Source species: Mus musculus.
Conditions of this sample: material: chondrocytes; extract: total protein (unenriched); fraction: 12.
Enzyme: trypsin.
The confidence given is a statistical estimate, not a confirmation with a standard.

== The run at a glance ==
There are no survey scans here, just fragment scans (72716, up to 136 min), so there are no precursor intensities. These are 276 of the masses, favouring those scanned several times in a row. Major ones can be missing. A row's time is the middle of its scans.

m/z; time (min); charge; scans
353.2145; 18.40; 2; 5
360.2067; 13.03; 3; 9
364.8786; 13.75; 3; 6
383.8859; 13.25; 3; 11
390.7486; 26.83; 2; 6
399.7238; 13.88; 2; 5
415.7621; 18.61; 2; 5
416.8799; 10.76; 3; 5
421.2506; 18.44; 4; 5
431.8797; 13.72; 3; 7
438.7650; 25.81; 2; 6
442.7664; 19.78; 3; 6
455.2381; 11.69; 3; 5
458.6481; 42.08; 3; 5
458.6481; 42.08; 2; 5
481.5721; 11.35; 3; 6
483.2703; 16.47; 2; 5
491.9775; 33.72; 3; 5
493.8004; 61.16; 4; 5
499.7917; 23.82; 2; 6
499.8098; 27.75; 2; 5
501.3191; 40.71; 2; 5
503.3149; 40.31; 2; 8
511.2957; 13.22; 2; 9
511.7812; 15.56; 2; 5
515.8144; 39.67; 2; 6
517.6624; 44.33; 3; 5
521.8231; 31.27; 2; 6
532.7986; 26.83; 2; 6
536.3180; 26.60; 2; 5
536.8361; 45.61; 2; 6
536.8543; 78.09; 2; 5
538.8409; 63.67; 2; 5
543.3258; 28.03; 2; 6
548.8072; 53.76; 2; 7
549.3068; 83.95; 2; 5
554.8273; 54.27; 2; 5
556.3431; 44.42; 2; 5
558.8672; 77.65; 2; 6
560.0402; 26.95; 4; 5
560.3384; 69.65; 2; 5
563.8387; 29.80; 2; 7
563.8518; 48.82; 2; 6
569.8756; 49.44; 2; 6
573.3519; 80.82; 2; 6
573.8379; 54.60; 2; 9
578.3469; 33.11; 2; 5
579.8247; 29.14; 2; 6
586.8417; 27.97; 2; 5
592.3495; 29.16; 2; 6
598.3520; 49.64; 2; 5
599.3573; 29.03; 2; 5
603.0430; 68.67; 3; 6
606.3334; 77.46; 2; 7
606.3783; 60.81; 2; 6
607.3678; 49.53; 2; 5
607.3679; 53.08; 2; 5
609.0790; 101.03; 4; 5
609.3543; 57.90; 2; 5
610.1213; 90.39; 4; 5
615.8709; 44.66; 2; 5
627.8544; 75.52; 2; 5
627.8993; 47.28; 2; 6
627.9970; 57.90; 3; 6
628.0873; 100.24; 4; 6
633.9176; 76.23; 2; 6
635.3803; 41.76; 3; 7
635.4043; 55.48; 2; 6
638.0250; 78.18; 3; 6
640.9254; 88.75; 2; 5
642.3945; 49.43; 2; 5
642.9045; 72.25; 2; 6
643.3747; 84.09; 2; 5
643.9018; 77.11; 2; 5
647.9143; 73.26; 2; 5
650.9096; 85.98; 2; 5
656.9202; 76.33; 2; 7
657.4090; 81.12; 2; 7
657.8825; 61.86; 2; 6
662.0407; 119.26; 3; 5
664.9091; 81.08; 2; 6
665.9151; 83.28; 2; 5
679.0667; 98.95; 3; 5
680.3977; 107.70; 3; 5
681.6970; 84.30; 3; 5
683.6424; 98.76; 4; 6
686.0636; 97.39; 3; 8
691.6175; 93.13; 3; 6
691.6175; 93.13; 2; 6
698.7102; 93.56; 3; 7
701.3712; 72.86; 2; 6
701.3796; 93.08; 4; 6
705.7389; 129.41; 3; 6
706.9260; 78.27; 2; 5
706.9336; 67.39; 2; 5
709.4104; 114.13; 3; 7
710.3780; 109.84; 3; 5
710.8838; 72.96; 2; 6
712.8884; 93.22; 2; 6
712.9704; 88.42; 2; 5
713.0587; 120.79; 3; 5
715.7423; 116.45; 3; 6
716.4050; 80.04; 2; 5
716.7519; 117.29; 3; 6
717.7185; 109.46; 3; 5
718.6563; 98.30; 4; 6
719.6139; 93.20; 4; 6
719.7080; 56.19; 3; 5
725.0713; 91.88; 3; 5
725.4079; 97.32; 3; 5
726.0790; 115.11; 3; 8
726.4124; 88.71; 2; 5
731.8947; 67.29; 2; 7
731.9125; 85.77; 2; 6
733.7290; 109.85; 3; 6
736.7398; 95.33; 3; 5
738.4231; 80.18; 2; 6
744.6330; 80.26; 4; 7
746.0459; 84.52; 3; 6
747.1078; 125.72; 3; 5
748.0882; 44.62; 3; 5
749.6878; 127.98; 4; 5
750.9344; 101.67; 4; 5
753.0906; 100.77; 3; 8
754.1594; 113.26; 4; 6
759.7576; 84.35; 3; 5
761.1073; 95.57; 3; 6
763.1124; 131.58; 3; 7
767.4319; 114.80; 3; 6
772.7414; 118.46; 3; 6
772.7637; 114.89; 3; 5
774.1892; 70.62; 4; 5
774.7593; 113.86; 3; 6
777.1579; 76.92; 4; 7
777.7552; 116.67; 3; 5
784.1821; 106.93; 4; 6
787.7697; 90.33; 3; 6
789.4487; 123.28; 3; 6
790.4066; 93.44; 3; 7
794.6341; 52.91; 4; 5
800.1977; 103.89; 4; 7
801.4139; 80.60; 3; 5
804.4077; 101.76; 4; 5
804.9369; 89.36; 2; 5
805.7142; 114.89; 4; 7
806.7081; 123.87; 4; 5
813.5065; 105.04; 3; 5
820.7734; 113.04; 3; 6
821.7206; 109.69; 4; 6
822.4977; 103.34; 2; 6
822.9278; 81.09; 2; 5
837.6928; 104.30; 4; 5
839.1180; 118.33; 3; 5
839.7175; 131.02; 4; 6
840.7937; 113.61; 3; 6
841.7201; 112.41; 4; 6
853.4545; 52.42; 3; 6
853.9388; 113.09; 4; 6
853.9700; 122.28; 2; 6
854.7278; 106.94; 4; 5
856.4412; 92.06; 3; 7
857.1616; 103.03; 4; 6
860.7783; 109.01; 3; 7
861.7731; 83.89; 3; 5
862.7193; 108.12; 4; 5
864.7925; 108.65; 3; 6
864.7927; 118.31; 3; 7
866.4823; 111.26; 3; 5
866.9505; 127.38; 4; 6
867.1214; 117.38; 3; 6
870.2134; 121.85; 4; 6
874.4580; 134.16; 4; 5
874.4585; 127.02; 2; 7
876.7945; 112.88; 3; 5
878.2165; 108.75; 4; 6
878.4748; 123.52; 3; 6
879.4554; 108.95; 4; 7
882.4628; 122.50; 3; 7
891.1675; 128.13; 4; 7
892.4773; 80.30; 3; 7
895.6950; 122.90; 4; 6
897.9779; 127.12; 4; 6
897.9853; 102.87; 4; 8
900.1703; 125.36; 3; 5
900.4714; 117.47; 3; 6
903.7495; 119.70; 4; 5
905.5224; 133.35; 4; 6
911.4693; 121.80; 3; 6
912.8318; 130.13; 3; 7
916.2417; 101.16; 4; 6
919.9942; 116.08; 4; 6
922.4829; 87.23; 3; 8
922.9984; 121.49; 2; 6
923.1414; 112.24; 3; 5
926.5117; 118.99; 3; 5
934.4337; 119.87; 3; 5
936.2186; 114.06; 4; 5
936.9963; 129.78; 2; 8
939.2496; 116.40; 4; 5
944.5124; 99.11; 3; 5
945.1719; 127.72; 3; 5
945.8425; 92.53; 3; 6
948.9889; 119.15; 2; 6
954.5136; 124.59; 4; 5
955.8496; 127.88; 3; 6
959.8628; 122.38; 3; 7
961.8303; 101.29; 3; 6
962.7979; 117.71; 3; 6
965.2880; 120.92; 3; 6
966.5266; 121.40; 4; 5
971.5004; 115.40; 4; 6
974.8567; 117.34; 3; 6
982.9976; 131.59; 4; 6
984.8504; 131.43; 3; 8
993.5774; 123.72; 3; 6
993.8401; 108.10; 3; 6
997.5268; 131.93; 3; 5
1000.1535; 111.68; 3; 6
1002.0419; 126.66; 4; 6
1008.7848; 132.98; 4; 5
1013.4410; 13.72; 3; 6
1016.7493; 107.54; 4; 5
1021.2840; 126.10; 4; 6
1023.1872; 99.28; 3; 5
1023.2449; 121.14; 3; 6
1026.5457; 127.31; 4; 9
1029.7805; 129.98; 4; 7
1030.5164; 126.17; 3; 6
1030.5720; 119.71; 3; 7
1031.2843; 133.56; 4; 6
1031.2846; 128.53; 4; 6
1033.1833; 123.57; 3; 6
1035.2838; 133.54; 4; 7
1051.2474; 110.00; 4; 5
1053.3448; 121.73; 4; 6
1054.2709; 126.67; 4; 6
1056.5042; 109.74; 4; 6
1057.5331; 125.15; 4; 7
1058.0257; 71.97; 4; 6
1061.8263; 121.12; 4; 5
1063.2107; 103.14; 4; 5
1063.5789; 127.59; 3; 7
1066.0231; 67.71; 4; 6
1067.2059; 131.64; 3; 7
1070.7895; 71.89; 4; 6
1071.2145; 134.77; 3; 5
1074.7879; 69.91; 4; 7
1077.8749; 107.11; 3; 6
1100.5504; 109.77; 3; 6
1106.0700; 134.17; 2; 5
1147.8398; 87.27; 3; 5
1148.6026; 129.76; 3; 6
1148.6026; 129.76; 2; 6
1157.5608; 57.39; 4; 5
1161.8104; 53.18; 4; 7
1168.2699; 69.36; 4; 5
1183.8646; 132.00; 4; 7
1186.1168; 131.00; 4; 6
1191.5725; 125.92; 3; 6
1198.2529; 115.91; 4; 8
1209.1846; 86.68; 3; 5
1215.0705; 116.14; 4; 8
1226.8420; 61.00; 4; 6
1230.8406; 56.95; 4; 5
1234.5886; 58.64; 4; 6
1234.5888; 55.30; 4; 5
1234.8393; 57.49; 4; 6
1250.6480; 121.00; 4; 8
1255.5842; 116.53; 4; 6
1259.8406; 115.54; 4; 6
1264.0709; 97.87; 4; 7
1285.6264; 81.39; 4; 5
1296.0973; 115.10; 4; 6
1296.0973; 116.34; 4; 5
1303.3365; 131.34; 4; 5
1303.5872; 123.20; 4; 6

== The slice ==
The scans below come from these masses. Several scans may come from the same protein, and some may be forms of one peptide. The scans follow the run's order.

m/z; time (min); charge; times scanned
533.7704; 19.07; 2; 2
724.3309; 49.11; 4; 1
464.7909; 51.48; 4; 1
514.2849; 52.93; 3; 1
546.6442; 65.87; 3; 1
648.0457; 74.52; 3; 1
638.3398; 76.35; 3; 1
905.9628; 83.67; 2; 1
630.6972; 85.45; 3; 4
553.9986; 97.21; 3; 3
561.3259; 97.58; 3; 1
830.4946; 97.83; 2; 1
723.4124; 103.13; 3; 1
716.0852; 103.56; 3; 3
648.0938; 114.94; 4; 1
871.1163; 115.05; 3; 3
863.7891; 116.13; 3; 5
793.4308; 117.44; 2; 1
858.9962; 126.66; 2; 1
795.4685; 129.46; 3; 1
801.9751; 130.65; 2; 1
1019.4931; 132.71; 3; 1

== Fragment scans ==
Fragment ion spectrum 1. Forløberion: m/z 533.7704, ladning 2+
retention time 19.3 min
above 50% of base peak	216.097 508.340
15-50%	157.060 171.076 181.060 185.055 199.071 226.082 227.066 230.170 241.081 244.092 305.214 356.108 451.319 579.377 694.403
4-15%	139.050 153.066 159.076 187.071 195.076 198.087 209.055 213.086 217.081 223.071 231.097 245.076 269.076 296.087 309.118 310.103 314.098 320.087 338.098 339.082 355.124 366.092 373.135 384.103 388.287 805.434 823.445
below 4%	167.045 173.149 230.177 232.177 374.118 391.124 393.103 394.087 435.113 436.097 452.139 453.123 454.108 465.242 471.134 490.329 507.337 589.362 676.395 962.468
Rank 1: NEEDAGK(tmtpro) (prob. 0.99)
From: Heterogeneous nuclear ribonucleoprotein A/B (Hnrnpab, Q99020)
Fragment assignments:
m/z 159.076: int(DA-CO)
m/z 187.071: int(DA)
m/z 216.097: a2
m/z 217.081: int(ED-CO)
m/z 226.082: b2-H2O
m/z 227.066: b2-NH3
m/z 244.092: b2
m/z 245.076: int(ED)
m/z 305.214: tag ion
m/z 355.124: b3-H2O
m/z 356.108: b3-NH3
m/z 373.135: b3
m/z 374.118: int(EED)
m/z 451.319: y1
m/z 471.134: b4-NH3
m/z 490.329: y2-H2O
m/z 508.340: y2
m/z 579.377: y3
m/z 676.395: y4-H2O
m/z 694.403: y4
m/z 805.434: y5-H2O
m/z 823.445: y5

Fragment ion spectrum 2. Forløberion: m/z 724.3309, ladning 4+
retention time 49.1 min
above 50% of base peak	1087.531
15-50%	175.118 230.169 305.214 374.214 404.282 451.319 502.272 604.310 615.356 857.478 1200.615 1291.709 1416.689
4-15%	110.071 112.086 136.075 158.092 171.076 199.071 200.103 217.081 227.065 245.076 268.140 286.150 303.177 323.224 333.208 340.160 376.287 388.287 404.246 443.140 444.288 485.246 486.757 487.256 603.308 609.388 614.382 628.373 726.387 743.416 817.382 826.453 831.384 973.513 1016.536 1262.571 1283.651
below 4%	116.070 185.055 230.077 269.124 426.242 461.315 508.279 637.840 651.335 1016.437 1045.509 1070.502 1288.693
Rank 1: (tmtpro)-RPSPDDDLTDEDNDDM(ox)QLQAQR (prob. 0.99)
From: E3 ubiquitin-protein ligase NEDD4 (Nedd4, P46935)
Fragment assignments:
m/z 112.086: immonium R-NH3
m/z 158.092: y1-NH3
m/z 175.118: y1
m/z 199.071: int(TD-H2O)
m/z 200.103: int(QA)
m/z 217.081: int(TD)
m/z 227.065: int(DE-H2O)
m/z 230.077: int(DN)
m/z 245.076: int(DE)
m/z 286.150: y2-NH3
m/z 303.177: y2
m/z 305.214: tag ion
m/z 374.214: y3
m/z 443.140: int(PDDD)
m/z 461.315: b1
m/z 485.246: y4-NH3
m/z 486.757: b6(2+)
m/z 502.272: y4
m/z 615.356: y5
m/z 628.373: b3-NH3
m/z 651.335: b9(2+)
m/z 726.387: y6-NH3
m/z 743.416: y6
m/z 826.453: y7-CH4SO
m/z 857.478: b5
m/z 1070.502: b7-NH3
m/z 1087.531: b7
m/z 1200.615: b8
m/z 1283.651: b9-H2O
m/z 1416.689: b10

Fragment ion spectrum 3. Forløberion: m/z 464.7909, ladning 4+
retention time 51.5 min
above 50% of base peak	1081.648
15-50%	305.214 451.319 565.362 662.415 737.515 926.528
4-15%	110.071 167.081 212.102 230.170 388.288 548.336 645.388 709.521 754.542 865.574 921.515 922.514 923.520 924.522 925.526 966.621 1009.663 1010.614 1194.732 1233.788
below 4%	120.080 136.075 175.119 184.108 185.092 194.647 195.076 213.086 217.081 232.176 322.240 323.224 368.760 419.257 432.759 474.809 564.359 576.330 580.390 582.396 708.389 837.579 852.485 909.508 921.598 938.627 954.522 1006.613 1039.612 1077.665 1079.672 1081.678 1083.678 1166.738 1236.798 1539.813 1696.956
Rank 1: (tmtpro)-K(tmtpro)QTDIPNK(tmtpro) (prob. 0.99)
From: E3 ubiquitin-protein ligase NEDD4 (Nedd4, P46935)
Fragment assignments:
m/z 184.108: int(PN-CO)
m/z 212.102: int(PN)
m/z 217.081: int(TD)
m/z 305.214: tag ion
m/z 451.319: y1
m/z 474.809: b3-H2O(2+)
m/z 548.336: y2-NH3
m/z 565.362: y2
m/z 645.388: y3-NH3
m/z 662.415: y3
m/z 709.521: a1
m/z 737.515: b1
m/z 837.579: a2
m/z 865.574: b2
m/z 938.627: a3
m/z 966.621: b3
m/z 1081.648: b4
m/z 1166.738: a5
m/z 1194.732: b5

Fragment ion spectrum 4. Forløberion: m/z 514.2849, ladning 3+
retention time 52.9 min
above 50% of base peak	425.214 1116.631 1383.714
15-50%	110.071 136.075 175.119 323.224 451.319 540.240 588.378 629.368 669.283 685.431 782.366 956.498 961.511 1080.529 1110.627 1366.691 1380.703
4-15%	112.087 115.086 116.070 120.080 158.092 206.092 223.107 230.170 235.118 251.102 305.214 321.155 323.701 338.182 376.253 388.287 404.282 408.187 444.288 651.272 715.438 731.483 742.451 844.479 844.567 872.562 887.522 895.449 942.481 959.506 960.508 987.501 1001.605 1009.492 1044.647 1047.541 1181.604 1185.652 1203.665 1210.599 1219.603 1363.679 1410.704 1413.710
Rank 1: (tmtpro)-RANILEDSYR (prob. 0.99)
From: E3 ubiquitin-protein ligase NEDD4 (Nedd4, P46935)
Fragment assignments:
m/z 112.087: immonium R-NH3
m/z 136.075: immonium Y
m/z 158.092: y1-NH3
m/z 175.119: y1
m/z 223.107: int(SY-CO)
m/z 251.102: int(SY)
m/z 305.214: tag ion
m/z 321.155: y2-NH3
m/z 323.701: b3(2+)
m/z 338.182: y2
m/z 408.187: y3-NH3
m/z 425.214: y3
m/z 540.240: y4
m/z 629.368: b3-NH3
m/z 651.272: y5-H2O
m/z 669.283: y5
m/z 742.451: b4-NH3
m/z 782.366: y6
m/z 844.567: a5
m/z 872.562: b5
m/z 895.449: y7
m/z 1001.605: b6
m/z 1009.492: y8
m/z 1080.529: y9
m/z 1116.631: b7
m/z 1185.652: b8-H2O
m/z 1203.665: b8

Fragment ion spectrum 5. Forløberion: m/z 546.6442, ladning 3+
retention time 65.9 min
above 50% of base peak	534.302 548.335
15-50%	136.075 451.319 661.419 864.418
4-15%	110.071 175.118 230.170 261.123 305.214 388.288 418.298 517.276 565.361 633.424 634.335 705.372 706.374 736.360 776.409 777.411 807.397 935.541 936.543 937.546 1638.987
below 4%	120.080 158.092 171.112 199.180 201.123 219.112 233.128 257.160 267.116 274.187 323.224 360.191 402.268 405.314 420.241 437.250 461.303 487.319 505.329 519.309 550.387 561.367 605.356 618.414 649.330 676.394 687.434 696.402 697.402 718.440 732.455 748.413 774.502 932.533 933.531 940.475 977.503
Rank 1: K(tmtpro)DILGASDPYVR (prob. 0.95)
From: E3 ubiquitin-protein ligase NEDD4 (Nedd4, P46935)
Fragment assignments:
m/z 136.075: immonium Y
m/z 158.092: y1-NH3
m/z 171.112: int(LG)
m/z 175.118: y1
m/z 233.128: int(PY-CO)
m/z 257.160: y2-NH3
m/z 261.123: int(PY)
m/z 274.187: y2
m/z 305.214: tag ion
m/z 360.191: int(PYV)
m/z 405.314: a1
m/z 437.250: y3
m/z 517.276: y4-NH3
m/z 534.302: y4
m/z 548.335: b2
m/z 633.424: a3
m/z 649.330: y5
m/z 661.419: b3
m/z 736.360: y6
m/z 774.502: b4
m/z 807.397: y7
m/z 864.418: y8
m/z 977.503: y9

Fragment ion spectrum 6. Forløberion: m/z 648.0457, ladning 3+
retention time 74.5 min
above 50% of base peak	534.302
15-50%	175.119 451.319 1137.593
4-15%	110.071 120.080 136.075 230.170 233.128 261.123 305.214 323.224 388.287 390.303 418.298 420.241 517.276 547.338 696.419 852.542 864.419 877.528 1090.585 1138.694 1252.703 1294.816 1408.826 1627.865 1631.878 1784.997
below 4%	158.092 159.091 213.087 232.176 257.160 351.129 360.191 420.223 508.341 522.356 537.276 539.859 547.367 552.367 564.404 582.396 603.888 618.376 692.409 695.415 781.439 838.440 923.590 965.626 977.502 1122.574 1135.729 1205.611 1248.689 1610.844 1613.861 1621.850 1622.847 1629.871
Relative to scan 5, this peptide measures about 304.20 Da heavier. Shared peaks include scan 5's y1, y4, y8 and y9. Moved by the same mass: that scan's b2 to 852.542, b3 to 965.626.
Rank 1: (tmtpro)-K(tmtpro)DILGASDPYVR (prob. 0.99)
From: E3 ubiquitin-protein ligase NEDD4 (Nedd4, P46935)
Fragment assignments:
m/z 136.075: immonium Y
m/z 158.092: y1-NH3
m/z 175.119: y1
m/z 213.087: int(DP)
m/z 233.128: int(PY-CO)
m/z 257.160: y2-NH3
m/z 261.123: int(PY)
m/z 305.214: tag ion
m/z 360.191: int(PYV)
m/z 420.223: y3-NH3
m/z 517.276: y4-NH3
m/z 534.302: y4
m/z 539.859: b4(2+)
m/z 603.888: b6(2+)
m/z 852.542: b2
m/z 864.419: y8
m/z 965.626: b3
m/z 977.502: y9
m/z 1090.585: y10
m/z 1135.729: b5
m/z 1205.611: y11
m/z 1408.826: b8

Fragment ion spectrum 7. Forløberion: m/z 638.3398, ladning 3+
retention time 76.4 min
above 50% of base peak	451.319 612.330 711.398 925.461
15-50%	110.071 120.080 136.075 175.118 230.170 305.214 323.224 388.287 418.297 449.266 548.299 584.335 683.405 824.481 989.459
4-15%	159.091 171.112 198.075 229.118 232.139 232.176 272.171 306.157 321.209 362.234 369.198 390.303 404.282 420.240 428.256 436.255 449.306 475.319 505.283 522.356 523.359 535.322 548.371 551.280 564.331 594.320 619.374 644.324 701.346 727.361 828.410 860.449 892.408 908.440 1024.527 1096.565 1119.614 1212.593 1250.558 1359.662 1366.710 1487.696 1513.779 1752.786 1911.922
Rank 1: (tmtpro)-GSYVLVPTM(ox)FQHGR isolated at M+1 (prob. 0.98)
From: Calpain-6 (Capn6, O35646)
Fragment assignments:
m/z 110.071: immonium H
m/z 120.080: immonium F
m/z 136.075: immonium Y
m/z 175.118: y1
m/z 232.139: y2
m/z 305.214: tag ion
m/z 362.234: b1
m/z 369.198: y3
m/z 449.266: b2
m/z 584.335: a3
m/z 594.320: b3-H2O
m/z 612.330: b3
m/z 644.324: y5
m/z 683.405: a4
m/z 711.398: b4
m/z 727.361: y6-CH4SO
m/z 824.481: b5
m/z 828.410: y7-CH4SO
m/z 860.449: b13-H2O(2+)
m/z 892.408: y7
m/z 925.461: y8-CH4SO
m/z 989.459: y8
m/z 1024.527: y9-CH4SO

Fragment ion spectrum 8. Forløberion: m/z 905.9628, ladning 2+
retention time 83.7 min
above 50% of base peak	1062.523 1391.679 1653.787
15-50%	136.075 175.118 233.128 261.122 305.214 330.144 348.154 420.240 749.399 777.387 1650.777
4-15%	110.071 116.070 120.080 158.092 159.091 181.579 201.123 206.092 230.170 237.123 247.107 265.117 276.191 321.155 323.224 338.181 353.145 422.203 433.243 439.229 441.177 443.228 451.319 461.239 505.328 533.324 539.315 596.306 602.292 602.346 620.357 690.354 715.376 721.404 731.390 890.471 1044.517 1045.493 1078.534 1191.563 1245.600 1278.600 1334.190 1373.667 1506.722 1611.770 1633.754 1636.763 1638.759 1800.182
Rank 1: (tmtpro)-DLSEPYSIYTYR (prob. 0.99)
From: N-alpha-acetyltransferase 30 (Naa30, Q8CES0)
Fragment assignments:
m/z 136.075: immonium Y
m/z 158.092: y1-NH3
m/z 175.118: y1
m/z 201.123: int(LS)
m/z 233.128: int(PY-CO)
m/z 237.123: int(YT-CO)
m/z 247.107: int(YT-H2O)
m/z 261.122: int(PY)
m/z 265.117: int(YT)
m/z 305.214: tag ion
m/z 321.155: y2-NH3
m/z 330.144: int(PYS-H2O)
m/z 338.181: y2
m/z 348.154: int(PYS)
m/z 420.240: b1
m/z 422.203: y3-NH3
m/z 439.229: y3
m/z 461.239: int(PYSI)
m/z 505.328: a2
m/z 533.324: b2
m/z 602.292: y4
m/z 602.346: b3-H2O
m/z 620.357: b3
m/z 715.376: y5
m/z 721.404: a4
m/z 731.390: b4-H2O
m/z 749.399: b4
m/z 1044.517: y8-H2O
m/z 1045.493: y8-NH3
m/z 1062.523: y8
m/z 1078.534: b7-H2O
m/z 1191.563: y9
m/z 1278.600: y10
m/z 1373.667: y11-H2O
m/z 1391.679: y11

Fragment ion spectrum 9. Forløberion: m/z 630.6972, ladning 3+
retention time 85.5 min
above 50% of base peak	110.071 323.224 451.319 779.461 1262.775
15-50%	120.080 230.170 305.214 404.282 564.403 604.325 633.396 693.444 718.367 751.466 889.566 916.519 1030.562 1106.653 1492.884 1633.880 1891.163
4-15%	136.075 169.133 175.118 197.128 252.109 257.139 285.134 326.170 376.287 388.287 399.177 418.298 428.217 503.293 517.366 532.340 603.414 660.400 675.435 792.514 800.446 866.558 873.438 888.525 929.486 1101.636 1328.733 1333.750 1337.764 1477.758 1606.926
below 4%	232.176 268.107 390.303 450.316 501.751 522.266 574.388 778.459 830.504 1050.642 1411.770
Rank 1: (tmtpro)-LQNVAITGPAVPYSR (prob. 0.60)
From: E3 ubiquitin-protein ligase NEDD4 (Nedd4, P46935), if the peptide is right
Fragment assignments:
m/z 136.075: immonium Y
m/z 175.118: y1
m/z 305.214: tag ion
m/z 390.303: a1
m/z 418.298: b1
m/z 522.266: y4
m/z 660.400: b3
m/z 830.504: b5
m/z 929.486: y9-H2O

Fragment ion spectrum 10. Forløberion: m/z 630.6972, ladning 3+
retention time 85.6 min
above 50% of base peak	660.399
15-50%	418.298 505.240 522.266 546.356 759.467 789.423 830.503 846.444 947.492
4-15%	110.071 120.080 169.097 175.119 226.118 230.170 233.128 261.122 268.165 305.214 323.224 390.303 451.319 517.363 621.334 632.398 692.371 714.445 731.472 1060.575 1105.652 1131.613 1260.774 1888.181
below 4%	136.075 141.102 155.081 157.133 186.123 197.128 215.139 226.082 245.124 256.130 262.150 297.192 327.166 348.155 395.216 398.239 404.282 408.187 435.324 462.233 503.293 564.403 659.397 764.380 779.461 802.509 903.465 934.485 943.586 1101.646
Rank 1: (tmtpro)-LQNVAITGPAVPYSR (prob. 0.99)
From: E3 ubiquitin-protein ligase NEDD4 (Nedd4, P46935)
Fragment assignments:
m/z 136.075: immonium Y
m/z 141.102: int(PA-CO)
m/z 155.081: int(GP)
m/z 169.097: int(PA)
m/z 175.119: y1
m/z 197.128: int(VP)
m/z 215.139: int(IT)
m/z 226.118: int(GPA)
m/z 233.128: int(PY-CO)
m/z 245.124: y2-NH3
m/z 256.130: int(TGP)
m/z 261.122: int(PY)
m/z 262.150: y2
m/z 268.165: int(PAV)
m/z 305.214: tag ion
m/z 327.166: int(TGPA)
m/z 348.155: int(PYS)
m/z 390.303: a1
m/z 395.216: y7(2+)
m/z 398.239: int(NVAI)
m/z 408.187: y3-NH3
m/z 418.298: b1
m/z 505.240: y4-NH3
m/z 522.266: y4
m/z 546.356: b2
m/z 621.334: y5
m/z 632.398: a3
m/z 660.399: b3
m/z 692.371: y6
m/z 731.472: a4
m/z 759.467: b4
m/z 789.423: y7
m/z 802.509: a5
m/z 830.503: b5
m/z 846.444: y8
m/z 943.586: b6
m/z 947.492: y9
m/z 1060.575: y10
m/z 1131.613: y11

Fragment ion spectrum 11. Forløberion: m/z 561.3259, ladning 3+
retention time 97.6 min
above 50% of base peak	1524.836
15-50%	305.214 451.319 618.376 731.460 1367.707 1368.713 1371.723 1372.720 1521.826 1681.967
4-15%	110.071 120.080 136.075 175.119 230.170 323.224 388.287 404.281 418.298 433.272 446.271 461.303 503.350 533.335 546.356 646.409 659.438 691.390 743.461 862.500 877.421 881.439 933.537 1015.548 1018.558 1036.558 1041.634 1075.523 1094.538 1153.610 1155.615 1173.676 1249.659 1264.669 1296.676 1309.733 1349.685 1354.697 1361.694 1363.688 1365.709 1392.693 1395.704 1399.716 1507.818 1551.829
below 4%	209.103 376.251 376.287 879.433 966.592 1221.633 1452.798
Rank 1: unidentified

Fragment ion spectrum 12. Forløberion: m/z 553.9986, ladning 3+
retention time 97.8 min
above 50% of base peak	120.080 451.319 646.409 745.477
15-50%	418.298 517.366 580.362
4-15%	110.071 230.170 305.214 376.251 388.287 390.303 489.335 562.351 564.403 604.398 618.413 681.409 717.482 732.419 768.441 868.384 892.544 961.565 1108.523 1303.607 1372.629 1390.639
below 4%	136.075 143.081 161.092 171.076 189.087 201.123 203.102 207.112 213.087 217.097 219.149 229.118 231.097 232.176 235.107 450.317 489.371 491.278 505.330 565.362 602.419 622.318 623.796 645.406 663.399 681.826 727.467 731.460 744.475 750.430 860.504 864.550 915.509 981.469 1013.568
Rank 1: (tmtpro)-LVEVFSTEK(tmtpro) (prob. 0.99)
From: Calpain-6 (Capn6, O35646)
Fragment assignments:
m/z 120.080: immonium F
m/z 161.092: int(ST-CO)
m/z 171.076: int(ST-H2O)
m/z 189.087: int(ST)
m/z 201.123: int(VE-CO)
m/z 203.102: int(TE-CO)
m/z 207.112: int(FS-CO)
m/z 213.087: int(TE-H2O)
m/z 217.097: int(FS-H2O)
m/z 229.118: int(VE)
m/z 231.097: int(TE)
m/z 235.107: int(FS)
m/z 305.214: tag ion
m/z 390.303: a1
m/z 418.298: b1
m/z 451.319: y1
m/z 489.371: a2
m/z 517.366: b2
m/z 562.351: y2-H2O
m/z 580.362: y2
m/z 618.413: a3
m/z 646.409: b3
m/z 663.399: y3-H2O
m/z 681.409: y3
m/z 717.482: a4
m/z 727.467: b4-H2O
m/z 745.477: b4
m/z 750.430: y4-H2O
m/z 768.441: y4
m/z 864.550: a5
m/z 892.544: b5
m/z 915.509: y5
m/z 961.565: b6-H2O

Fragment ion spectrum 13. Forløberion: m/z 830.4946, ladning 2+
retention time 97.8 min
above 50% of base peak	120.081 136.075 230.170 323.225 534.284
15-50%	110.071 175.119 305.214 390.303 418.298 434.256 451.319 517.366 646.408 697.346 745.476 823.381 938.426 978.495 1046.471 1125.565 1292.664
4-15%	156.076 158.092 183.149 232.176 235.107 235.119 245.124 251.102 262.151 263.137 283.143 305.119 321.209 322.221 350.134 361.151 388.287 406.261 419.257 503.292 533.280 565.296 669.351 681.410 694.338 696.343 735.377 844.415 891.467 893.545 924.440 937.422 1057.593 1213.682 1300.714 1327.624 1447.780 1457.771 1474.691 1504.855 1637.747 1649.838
The same neutral mass as scan 12, in a different charge state and at about the same time. The peaks in common include that scan's b1, b2, b3, b4, y1 and y3.
Rank 1: (tmtpro)-LVEVFSTEK(tmtpro) (prob. 0.98)
From: Calpain-6 (Capn6, O35646)
Fragment assignments:
m/z 120.081: immonium F
m/z 305.214: tag ion
m/z 390.303: a1
m/z 418.298: b1
m/z 451.319: y1
m/z 517.366: b2
m/z 646.408: b3
m/z 681.410: y3
m/z 745.476: b4

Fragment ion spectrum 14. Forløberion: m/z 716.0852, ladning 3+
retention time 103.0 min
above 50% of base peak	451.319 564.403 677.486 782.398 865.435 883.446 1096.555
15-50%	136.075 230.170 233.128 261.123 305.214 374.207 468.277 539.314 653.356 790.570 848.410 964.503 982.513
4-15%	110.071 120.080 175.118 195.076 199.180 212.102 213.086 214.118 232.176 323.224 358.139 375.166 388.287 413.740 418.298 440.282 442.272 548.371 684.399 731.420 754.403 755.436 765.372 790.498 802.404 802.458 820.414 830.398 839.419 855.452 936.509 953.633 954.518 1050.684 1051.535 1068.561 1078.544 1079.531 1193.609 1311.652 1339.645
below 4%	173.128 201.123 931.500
Rank 1: (tmtpro)-YANETVNPYLIIK(tmtpro) (prob. 0.99)
From: Calpain-6 (Capn6, O35646)
Fragment assignments:
m/z 136.075: immonium Y
m/z 173.128: int(TV-CO)
m/z 201.123: int(TV)
m/z 212.102: int(NP)
m/z 214.118: int(VN)
m/z 233.128: int(PY-CO)
m/z 261.123: int(PY)
m/z 305.214: tag ion
m/z 374.207: int(PYL)
m/z 375.166: int(NPY)
m/z 440.282: a1
m/z 451.319: y1
m/z 468.277: b1
m/z 539.314: b2
m/z 564.403: y2
m/z 653.356: b3
m/z 677.486: y3
m/z 754.403: a4
m/z 765.372: b4-NH3
m/z 782.398: b4
m/z 790.570: y4
m/z 855.452: a5
m/z 865.435: b5-H2O
m/z 883.446: b5
m/z 953.633: y5
m/z 954.518: a6
m/z 964.503: b6-H2O
m/z 982.513: b6
m/z 1050.684: y6
m/z 1068.561: a7
m/z 1078.544: b7-H2O
m/z 1079.531: b7-NH3
m/z 1096.555: b7
m/z 1193.609: b8
m/z 1339.645: b9-NH3

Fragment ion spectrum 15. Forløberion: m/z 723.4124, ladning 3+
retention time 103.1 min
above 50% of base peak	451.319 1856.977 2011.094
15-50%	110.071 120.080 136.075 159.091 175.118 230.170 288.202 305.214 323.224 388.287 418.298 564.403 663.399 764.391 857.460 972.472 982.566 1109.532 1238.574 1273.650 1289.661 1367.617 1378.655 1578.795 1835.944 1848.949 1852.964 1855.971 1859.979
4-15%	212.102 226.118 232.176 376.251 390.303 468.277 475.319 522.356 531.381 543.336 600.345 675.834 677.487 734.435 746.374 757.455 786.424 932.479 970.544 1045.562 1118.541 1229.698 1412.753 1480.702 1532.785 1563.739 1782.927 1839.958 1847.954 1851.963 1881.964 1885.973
Rank 1: (tmtpro)-YANETVNPYLIIK(tmtpro) and a sodium ion in place of a proton (+21.982 Da), position not fixed by the fragments (prob. 0.40)
From: Calpain-6 (Capn6, O35646), if the peptide is right
Fragment assignments:
m/z 136.075: immonium Y
m/z 305.214: tag ion
m/z 451.319: y1
m/z 468.277: b1
m/z 564.403: y2
m/z 677.487: y3
m/z 1118.541: b7
m/z 1378.655: b9

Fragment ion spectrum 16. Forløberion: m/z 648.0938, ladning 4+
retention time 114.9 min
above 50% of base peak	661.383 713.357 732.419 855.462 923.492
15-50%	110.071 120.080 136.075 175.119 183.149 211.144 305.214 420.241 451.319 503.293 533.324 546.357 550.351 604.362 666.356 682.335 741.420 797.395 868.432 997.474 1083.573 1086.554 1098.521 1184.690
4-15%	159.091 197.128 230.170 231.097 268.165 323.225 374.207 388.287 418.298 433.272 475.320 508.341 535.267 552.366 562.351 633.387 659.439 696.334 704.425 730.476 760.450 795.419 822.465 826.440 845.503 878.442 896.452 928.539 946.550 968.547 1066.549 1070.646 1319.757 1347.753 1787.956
Rank 1: (tmtpro)-DDFLGQVDVPLYPLPTENPR (prob. 0.90)
From: E3 ubiquitin-protein ligase NEDD4 (Nedd4, P46935)
Fragment assignments:
m/z 120.080: immonium F
m/z 136.075: immonium Y
m/z 175.119: y1
m/z 305.214: tag ion
m/z 374.207: int(PLY)
m/z 420.241: b1
m/z 535.267: b2
m/z 682.335: b3
m/z 696.334: y6-NH3
m/z 713.357: y6
m/z 795.419: b4
m/z 826.440: y7
m/z 923.492: y8
m/z 1086.554: y9
Probable second peptide in the scan: (tmtpro)-DLQALTEAMYTNLR, 3+, precursor 648.35. Ions: y4 503.293, b2 533.324, b3 661.383, y5 666.356, b4 732.419, y6 797.395, b5 845.503, y7 868.432, b6 946.550, y8 997.474, y9 1098.521

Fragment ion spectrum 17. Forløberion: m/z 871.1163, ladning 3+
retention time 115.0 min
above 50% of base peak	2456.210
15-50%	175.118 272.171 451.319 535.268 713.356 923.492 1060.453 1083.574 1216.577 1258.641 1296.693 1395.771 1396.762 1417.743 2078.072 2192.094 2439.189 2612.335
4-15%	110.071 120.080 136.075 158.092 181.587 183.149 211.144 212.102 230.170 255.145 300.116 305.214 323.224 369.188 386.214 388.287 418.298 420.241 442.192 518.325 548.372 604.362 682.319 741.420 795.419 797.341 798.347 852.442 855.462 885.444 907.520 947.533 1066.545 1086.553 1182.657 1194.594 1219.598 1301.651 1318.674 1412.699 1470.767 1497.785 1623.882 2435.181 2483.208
Relative to scan 16, the neutral mass is about 21.98 Da heavier. Recurring here: that scan's b1, b2, b4, y1, y6, y8 and y9.
Rank 1: (tmtpro)-DDFLGQVDVPLYPLPTENPR + a sodium ion in place of a proton (+21.982 Da) (site open) (prob. 0.90)
From: E3 ubiquitin-protein ligase NEDD4 (Nedd4, P46935)
Fragment assignments:
m/z 120.080: immonium F
m/z 136.075: immonium Y
m/z 158.092: y1-NH3
m/z 175.118: y1
m/z 255.145: y2-NH3
m/z 272.171: y2
m/z 305.214: tag ion
m/z 369.188: y3-NH3
m/z 386.214: y3
m/z 420.241: b1
m/z 442.192: int(PTEN)
m/z 535.268: b2
m/z 713.356: y6
m/z 795.419: b4
m/z 852.442: b5
m/z 923.492: y8
m/z 1086.553: y9
m/z 1216.577: b8
m/z 1296.693: y11
m/z 1395.771: y12
m/z 1412.699: b10
m/z 2192.094: y19

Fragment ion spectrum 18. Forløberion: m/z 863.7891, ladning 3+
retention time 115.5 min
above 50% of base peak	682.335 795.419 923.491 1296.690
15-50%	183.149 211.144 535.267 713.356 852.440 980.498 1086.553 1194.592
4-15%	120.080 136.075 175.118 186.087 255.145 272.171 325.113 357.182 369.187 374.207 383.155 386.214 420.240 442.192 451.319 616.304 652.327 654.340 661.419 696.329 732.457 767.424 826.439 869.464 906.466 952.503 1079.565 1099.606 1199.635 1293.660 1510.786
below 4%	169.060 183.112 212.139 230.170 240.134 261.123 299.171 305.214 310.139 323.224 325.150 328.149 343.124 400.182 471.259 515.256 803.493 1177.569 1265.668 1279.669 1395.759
The same neutral mass as scan 16, in a different charge state. The peaks in common include scan 16's b2, b3, b4, y1, y6, y7, y8 and y9.
Rank 1: (tmtpro)-DDFLGQVDVPLYPLPTENPR (prob. 0.99)
From: E3 ubiquitin-protein ligase NEDD4 (Nedd4, P46935)
Fragment assignments:
m/z 120.080: immonium F
m/z 136.075: immonium Y
m/z 175.118: y1
m/z 183.149: int(PL-CO)
m/z 186.087: int(GQ)
m/z 211.144: int(PL)
m/z 255.145: y2-NH3
m/z 261.123: int(YP)
m/z 272.171: y2
m/z 299.171: int(LGQ)
m/z 305.214: tag ion
m/z 310.139: int(PTE-H2O)
m/z 328.149: int(PTE)
m/z 357.182: y6(2+)
m/z 369.187: y3-NH3
m/z 374.207: int(PLY)
m/z 386.214: y3
m/z 400.182: int(GQVD)
m/z 420.240: b1
m/z 442.192: int(PTEN)
m/z 471.259: int(PLYP)
m/z 515.256: y4
m/z 535.267: b2
m/z 616.304: y5
m/z 652.327: int(PLPTEN)
m/z 654.340: a3
m/z 682.335: b3
m/z 696.329: y6-NH3
m/z 713.356: y6
m/z 767.424: a4
m/z 795.419: b4
m/z 826.439: y7
m/z 852.440: b5
m/z 869.464: y15(2+)
m/z 906.466: y8-NH3
m/z 923.491: y8
m/z 952.503: a6
m/z 980.498: b6
m/z 1079.565: b7
m/z 1086.553: y9
m/z 1177.569: b8-NH3
m/z 1194.592: b8
m/z 1199.635: y10
m/z 1265.668: a9
m/z 1279.669: y11-NH3
m/z 1293.660: b9
m/z 1296.690: y11
m/z 1395.759: y12
m/z 1510.786: y13

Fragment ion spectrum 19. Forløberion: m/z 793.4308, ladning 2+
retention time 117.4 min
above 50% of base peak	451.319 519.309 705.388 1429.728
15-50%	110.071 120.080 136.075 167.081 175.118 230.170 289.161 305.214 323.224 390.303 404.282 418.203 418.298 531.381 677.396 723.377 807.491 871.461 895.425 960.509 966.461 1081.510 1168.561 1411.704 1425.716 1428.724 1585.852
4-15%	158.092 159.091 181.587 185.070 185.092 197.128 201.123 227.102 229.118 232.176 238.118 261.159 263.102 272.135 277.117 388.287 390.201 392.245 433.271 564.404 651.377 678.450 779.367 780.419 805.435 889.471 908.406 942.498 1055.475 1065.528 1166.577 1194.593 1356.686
Rank 1: (tmtpro)-ILFEVFDENR (prob. 0.50); or (tmtpro)-LLFEVFDENR (prob. 0.50)
From: E3 ubiquitin-protein ligase NEDD4 (Nedd4, P46935) (or a close relative)
Fragment assignments (first sequence):
m/z 120.080: immonium F
m/z 158.092: y1-NH3
m/z 175.118: y1
m/z 272.135: y2-NH3
m/z 289.161: y2
m/z 305.214: tag ion
m/z 390.201: int(LFE)
m/z 390.303: a1
m/z 418.203: y3
m/z 418.298: b1
m/z 531.381: b2
m/z 678.450: b3
m/z 779.367: y6
m/z 807.491: b4
m/z 908.406: y7
m/z 1055.475: y8
m/z 1168.561: y9
m/z 1585.852: prec

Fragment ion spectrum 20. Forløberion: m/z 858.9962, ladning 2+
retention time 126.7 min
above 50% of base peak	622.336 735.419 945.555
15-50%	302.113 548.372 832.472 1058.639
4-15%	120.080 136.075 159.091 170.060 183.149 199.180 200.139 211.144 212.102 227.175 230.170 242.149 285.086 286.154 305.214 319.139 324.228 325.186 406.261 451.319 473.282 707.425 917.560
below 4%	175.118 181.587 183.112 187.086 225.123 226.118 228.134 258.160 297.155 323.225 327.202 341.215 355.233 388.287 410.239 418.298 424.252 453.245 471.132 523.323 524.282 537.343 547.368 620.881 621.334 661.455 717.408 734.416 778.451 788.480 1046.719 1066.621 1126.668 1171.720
Rank 1: (tmtpro)-TTDIPIIIQVWN (prob. 0.99)
From: Calpain-6 (Capn6, O35646)
Fragment assignments:
m/z 159.091: immonium W
m/z 183.149: int(IP-CO)
m/z 199.180: int(II-CO)
m/z 200.139: int(QV-CO)
m/z 211.144: int(IP)
m/z 227.175: int(II)
m/z 228.134: int(QV)
m/z 242.149: int(IQ)
m/z 258.160: int(VW-CO)
m/z 286.154: int(VW)
m/z 302.113: y2-NH3
m/z 305.214: tag ion
m/z 319.139: y2
m/z 324.228: int(IPI)
m/z 341.215: int(IQV)
m/z 355.233: int(IIQ)
m/z 406.261: b1
m/z 622.336: b3
m/z 707.425: a4
m/z 717.408: b4-H2O
m/z 735.419: b4
m/z 832.472: b5
m/z 917.560: a6
m/z 945.555: b6
m/z 1058.639: b7
m/z 1171.720: b8

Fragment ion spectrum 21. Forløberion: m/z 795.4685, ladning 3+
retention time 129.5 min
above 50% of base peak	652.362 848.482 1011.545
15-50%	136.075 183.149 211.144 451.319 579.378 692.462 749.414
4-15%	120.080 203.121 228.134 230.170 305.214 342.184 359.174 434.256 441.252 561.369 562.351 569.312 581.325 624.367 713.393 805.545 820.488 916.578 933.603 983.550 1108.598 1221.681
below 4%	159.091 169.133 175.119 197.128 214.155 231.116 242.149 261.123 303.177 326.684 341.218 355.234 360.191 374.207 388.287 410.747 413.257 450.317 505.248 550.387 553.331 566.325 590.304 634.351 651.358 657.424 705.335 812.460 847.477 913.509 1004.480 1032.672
Rank 1: (tmtpro)-EFAPVYPIMVQLLQK(tmtpro) (prob. 0.99)
From: Conserved oligomeric Golgi complex subunit 5 (Cog5, Q8C0L8)
Fragment assignments:
m/z 120.080: immonium F
m/z 136.075: immonium Y
m/z 169.133: int(PV-CO)
m/z 183.149: int(PI-CO)
m/z 197.128: int(PV)
m/z 203.121: int(MV-CO)
m/z 211.144: int(PI)
m/z 214.155: int(QL-CO)
m/z 228.134: int(VQ)
m/z 231.116: int(MV)
m/z 242.149: int(QL)
m/z 261.123: int(YP)
m/z 305.214: tag ion
m/z 341.218: int(VQL)
m/z 342.184: int(PIM)
m/z 355.234: int(QLL)
m/z 359.174: int(MVQ)
m/z 360.191: int(PVY)
m/z 374.207: int(YPI)
m/z 434.256: b1
m/z 441.252: int(PIMV)
m/z 451.319: y1
m/z 505.248: int(YPIM)
m/z 553.331: a2
m/z 561.369: y2-H2O
m/z 562.351: y2-NH3
m/z 569.312: int(PIMVQ)
m/z 579.378: y2
m/z 581.325: b2
m/z 624.367: a3
m/z 634.351: b3-H2O
m/z 652.362: b3
m/z 692.462: y3
m/z 749.414: b4
m/z 805.545: y4
m/z 820.488: a5
m/z 848.482: b5
m/z 916.578: y5-NH3
m/z 933.603: y5
m/z 983.550: a6
m/z 1011.545: b6
m/z 1032.672: y6
m/z 1108.598: b7
m/z 1221.681: b8

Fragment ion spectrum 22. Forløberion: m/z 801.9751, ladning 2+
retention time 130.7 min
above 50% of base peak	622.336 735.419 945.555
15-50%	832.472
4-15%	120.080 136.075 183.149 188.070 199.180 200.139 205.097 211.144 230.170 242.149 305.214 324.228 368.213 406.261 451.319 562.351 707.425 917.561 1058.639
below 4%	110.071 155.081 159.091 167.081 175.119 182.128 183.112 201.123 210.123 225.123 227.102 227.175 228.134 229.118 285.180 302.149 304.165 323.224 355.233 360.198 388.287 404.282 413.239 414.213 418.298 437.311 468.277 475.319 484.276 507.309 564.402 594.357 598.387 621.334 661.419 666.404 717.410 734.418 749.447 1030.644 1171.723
Against scan 20, this peptide measures about 114.04 Da lighter. The peaks in common include that scan's b1, b3, b4, b5, b6, b7 and b8. Moved by the same mass: scan 20's y2 to 205.097 (y1 here).
Rank 1: (tmtpro)-TTDIPIIIQVW (prob. 0.99)
From: Calpain-6 (Capn6, O35646)
Fragment assignments:
m/z 159.091: immonium W
m/z 183.149: int(IP-CO)
m/z 199.180: int(II-CO)
m/z 200.139: int(QV-CO)
m/z 201.123: int(DI-CO)
m/z 205.097: y1
m/z 211.144: int(IP)
m/z 227.175: int(II)
m/z 228.134: int(QV)
m/z 229.118: int(DI)
m/z 242.149: int(IQ)
m/z 304.165: y2
m/z 305.214: tag ion
m/z 324.228: int(IPI)
m/z 355.233: int(IIQ)
m/z 406.261: b1
m/z 414.213: y3-H2O
m/z 437.311: int(IPII)
m/z 507.309: b2
m/z 622.336: b3
m/z 707.425: a4
m/z 717.410: b4-H2O
m/z 735.419: b4
m/z 832.472: b5
m/z 917.561: a6
m/z 945.555: b6
m/z 1030.644: a7
m/z 1058.639: b7
m/z 1171.723: b8

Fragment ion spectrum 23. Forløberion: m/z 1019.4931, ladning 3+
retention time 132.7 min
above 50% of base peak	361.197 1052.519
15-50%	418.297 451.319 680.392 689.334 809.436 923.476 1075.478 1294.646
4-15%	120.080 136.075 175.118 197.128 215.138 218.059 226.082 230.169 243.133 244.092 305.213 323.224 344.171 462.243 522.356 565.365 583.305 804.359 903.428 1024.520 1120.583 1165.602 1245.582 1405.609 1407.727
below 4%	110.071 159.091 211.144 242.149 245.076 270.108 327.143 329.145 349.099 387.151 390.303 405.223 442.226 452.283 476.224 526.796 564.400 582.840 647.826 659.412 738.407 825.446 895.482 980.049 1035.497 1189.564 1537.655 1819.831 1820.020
Rank 1: (tmtpro)-IFDENELELLMC(cam)GLGDVDVNDWR (prob. 0.99)
From: E3 ubiquitin-protein ligase NEDD4 (Nedd4, P46935) (or a close relative)
Fragment assignments:
m/z 120.080: immonium F
m/z 159.091: immonium W
m/z 175.118: y1
m/z 215.138: int(EL-CO)
m/z 218.059: int(C(cam)G)
m/z 226.082: int(EN-H2O)
m/z 243.133: int(EL)
m/z 244.092: int(EN)
m/z 245.076: int(DE)
m/z 305.213: tag ion
m/z 329.145: int(DVN)
m/z 344.171: y2-NH3
m/z 349.099: int(MC(cam)G)
m/z 361.197: y2
m/z 387.151: int(GDVD)
m/z 390.303: a1
m/z 418.297: b1
m/z 476.224: y3
m/z 565.365: b2
m/z 680.392: b3
m/z 689.334: y5
m/z 804.359: y6
m/z 809.436: b4
m/z 895.482: a5
m/z 903.428: y7
m/z 923.476: b5
m/z 1024.520: a6
m/z 1035.497: b6-NH3
m/z 1052.519: b6
m/z 1075.478: y9
m/z 1165.602: b7
m/z 1245.582: y11
m/z 1294.646: b8
m/z 1405.609: y12
m/z 1407.727: b9

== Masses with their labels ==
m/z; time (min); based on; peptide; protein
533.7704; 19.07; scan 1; NEEDAGK(tmtpro); Hnrnpab
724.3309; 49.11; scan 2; (tmtpro)-RPSPDDDLTDEDNDDM(ox)QLQAQR; Nedd4
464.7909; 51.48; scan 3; (tmtpro)-K(tmtpro)QTDIPNK(tmtpro); Nedd4
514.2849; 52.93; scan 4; (tmtpro)-RANILEDSYR; Nedd4
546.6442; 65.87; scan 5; K(tmtpro)DILGASDPYVR; Nedd4
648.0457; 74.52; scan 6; (tmtpro)-K(tmtpro)DILGASDPYVR; Nedd4
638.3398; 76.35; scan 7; (tmtpro)-GSYVLVPTM(ox)FQHGR isolated at M+1; Capn6
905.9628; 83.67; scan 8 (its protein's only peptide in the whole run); (tmtpro)-DLSEPYSIYTYR; Naa30 (rests on one peptide)
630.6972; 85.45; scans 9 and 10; (tmtpro)-LQNVAITGPAVPYSR; Nedd4
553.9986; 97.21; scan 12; (tmtpro)-LVEVFSTEK(tmtpro); Capn6
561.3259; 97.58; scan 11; unlabelled; -
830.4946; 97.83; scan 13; (tmtpro)-LVEVFSTEK(tmtpro); Capn6
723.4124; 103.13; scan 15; (tmtpro)-YANETVNPYLIIK(tmtpro) + a sodium ion in place of a proton (+21.982 Da) (site open) (only a guess); Capn6, if the peptide is right
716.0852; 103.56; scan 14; (tmtpro)-YANETVNPYLIIK(tmtpro); Capn6
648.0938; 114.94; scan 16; (tmtpro)-DDFLGQVDVPLYPLPTENPR; Nedd4
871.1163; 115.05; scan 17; (tmtpro)-DDFLGQVDVPLYPLPTENPR with a sodium ion in place of a proton (+21.982 Da) (unlocalised); Nedd4
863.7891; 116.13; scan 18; (tmtpro)-DDFLGQVDVPLYPLPTENPR; Nedd4
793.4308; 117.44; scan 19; (tmtpro)-ILFEVFDENR (I or L uncertain); Nedd4 (or a close relative)
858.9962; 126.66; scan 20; (tmtpro)-TTDIPIIIQVWN; Capn6
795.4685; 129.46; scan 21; (tmtpro)-EFAPVYPIMVQLLQK(tmtpro); Cog5
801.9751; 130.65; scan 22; (tmtpro)-TTDIPIIIQVW; Capn6
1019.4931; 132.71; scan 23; (tmtpro)-IFDENELELLMC(cam)GLGDVDVNDWR; Nedd4 (or a close relative)

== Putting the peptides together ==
- Scans 2, 3, 4, 5, 6, 10, 16, 17, 18, 19 and 23: 8 peptides of E3 ubiquitin-protein ligase NEDD4 (Nedd4, P46935). These scans cover residues 93-104, 146-155, 159-178, 279-300, 493-507, 522-529, 536-545 and 754-776 of its 887 residues. 2 of the peptides could also come from a close relative. Scan 9 may belong here too.
- Scans 7, 12, 13, 14, 20 and 22: 5 peptides of Calpain-6 (Capn6, O35646). These scans cover residues 268-276, 465-478, 532-544 and 573-584 of its 641 residues. Scan 15 may belong here too.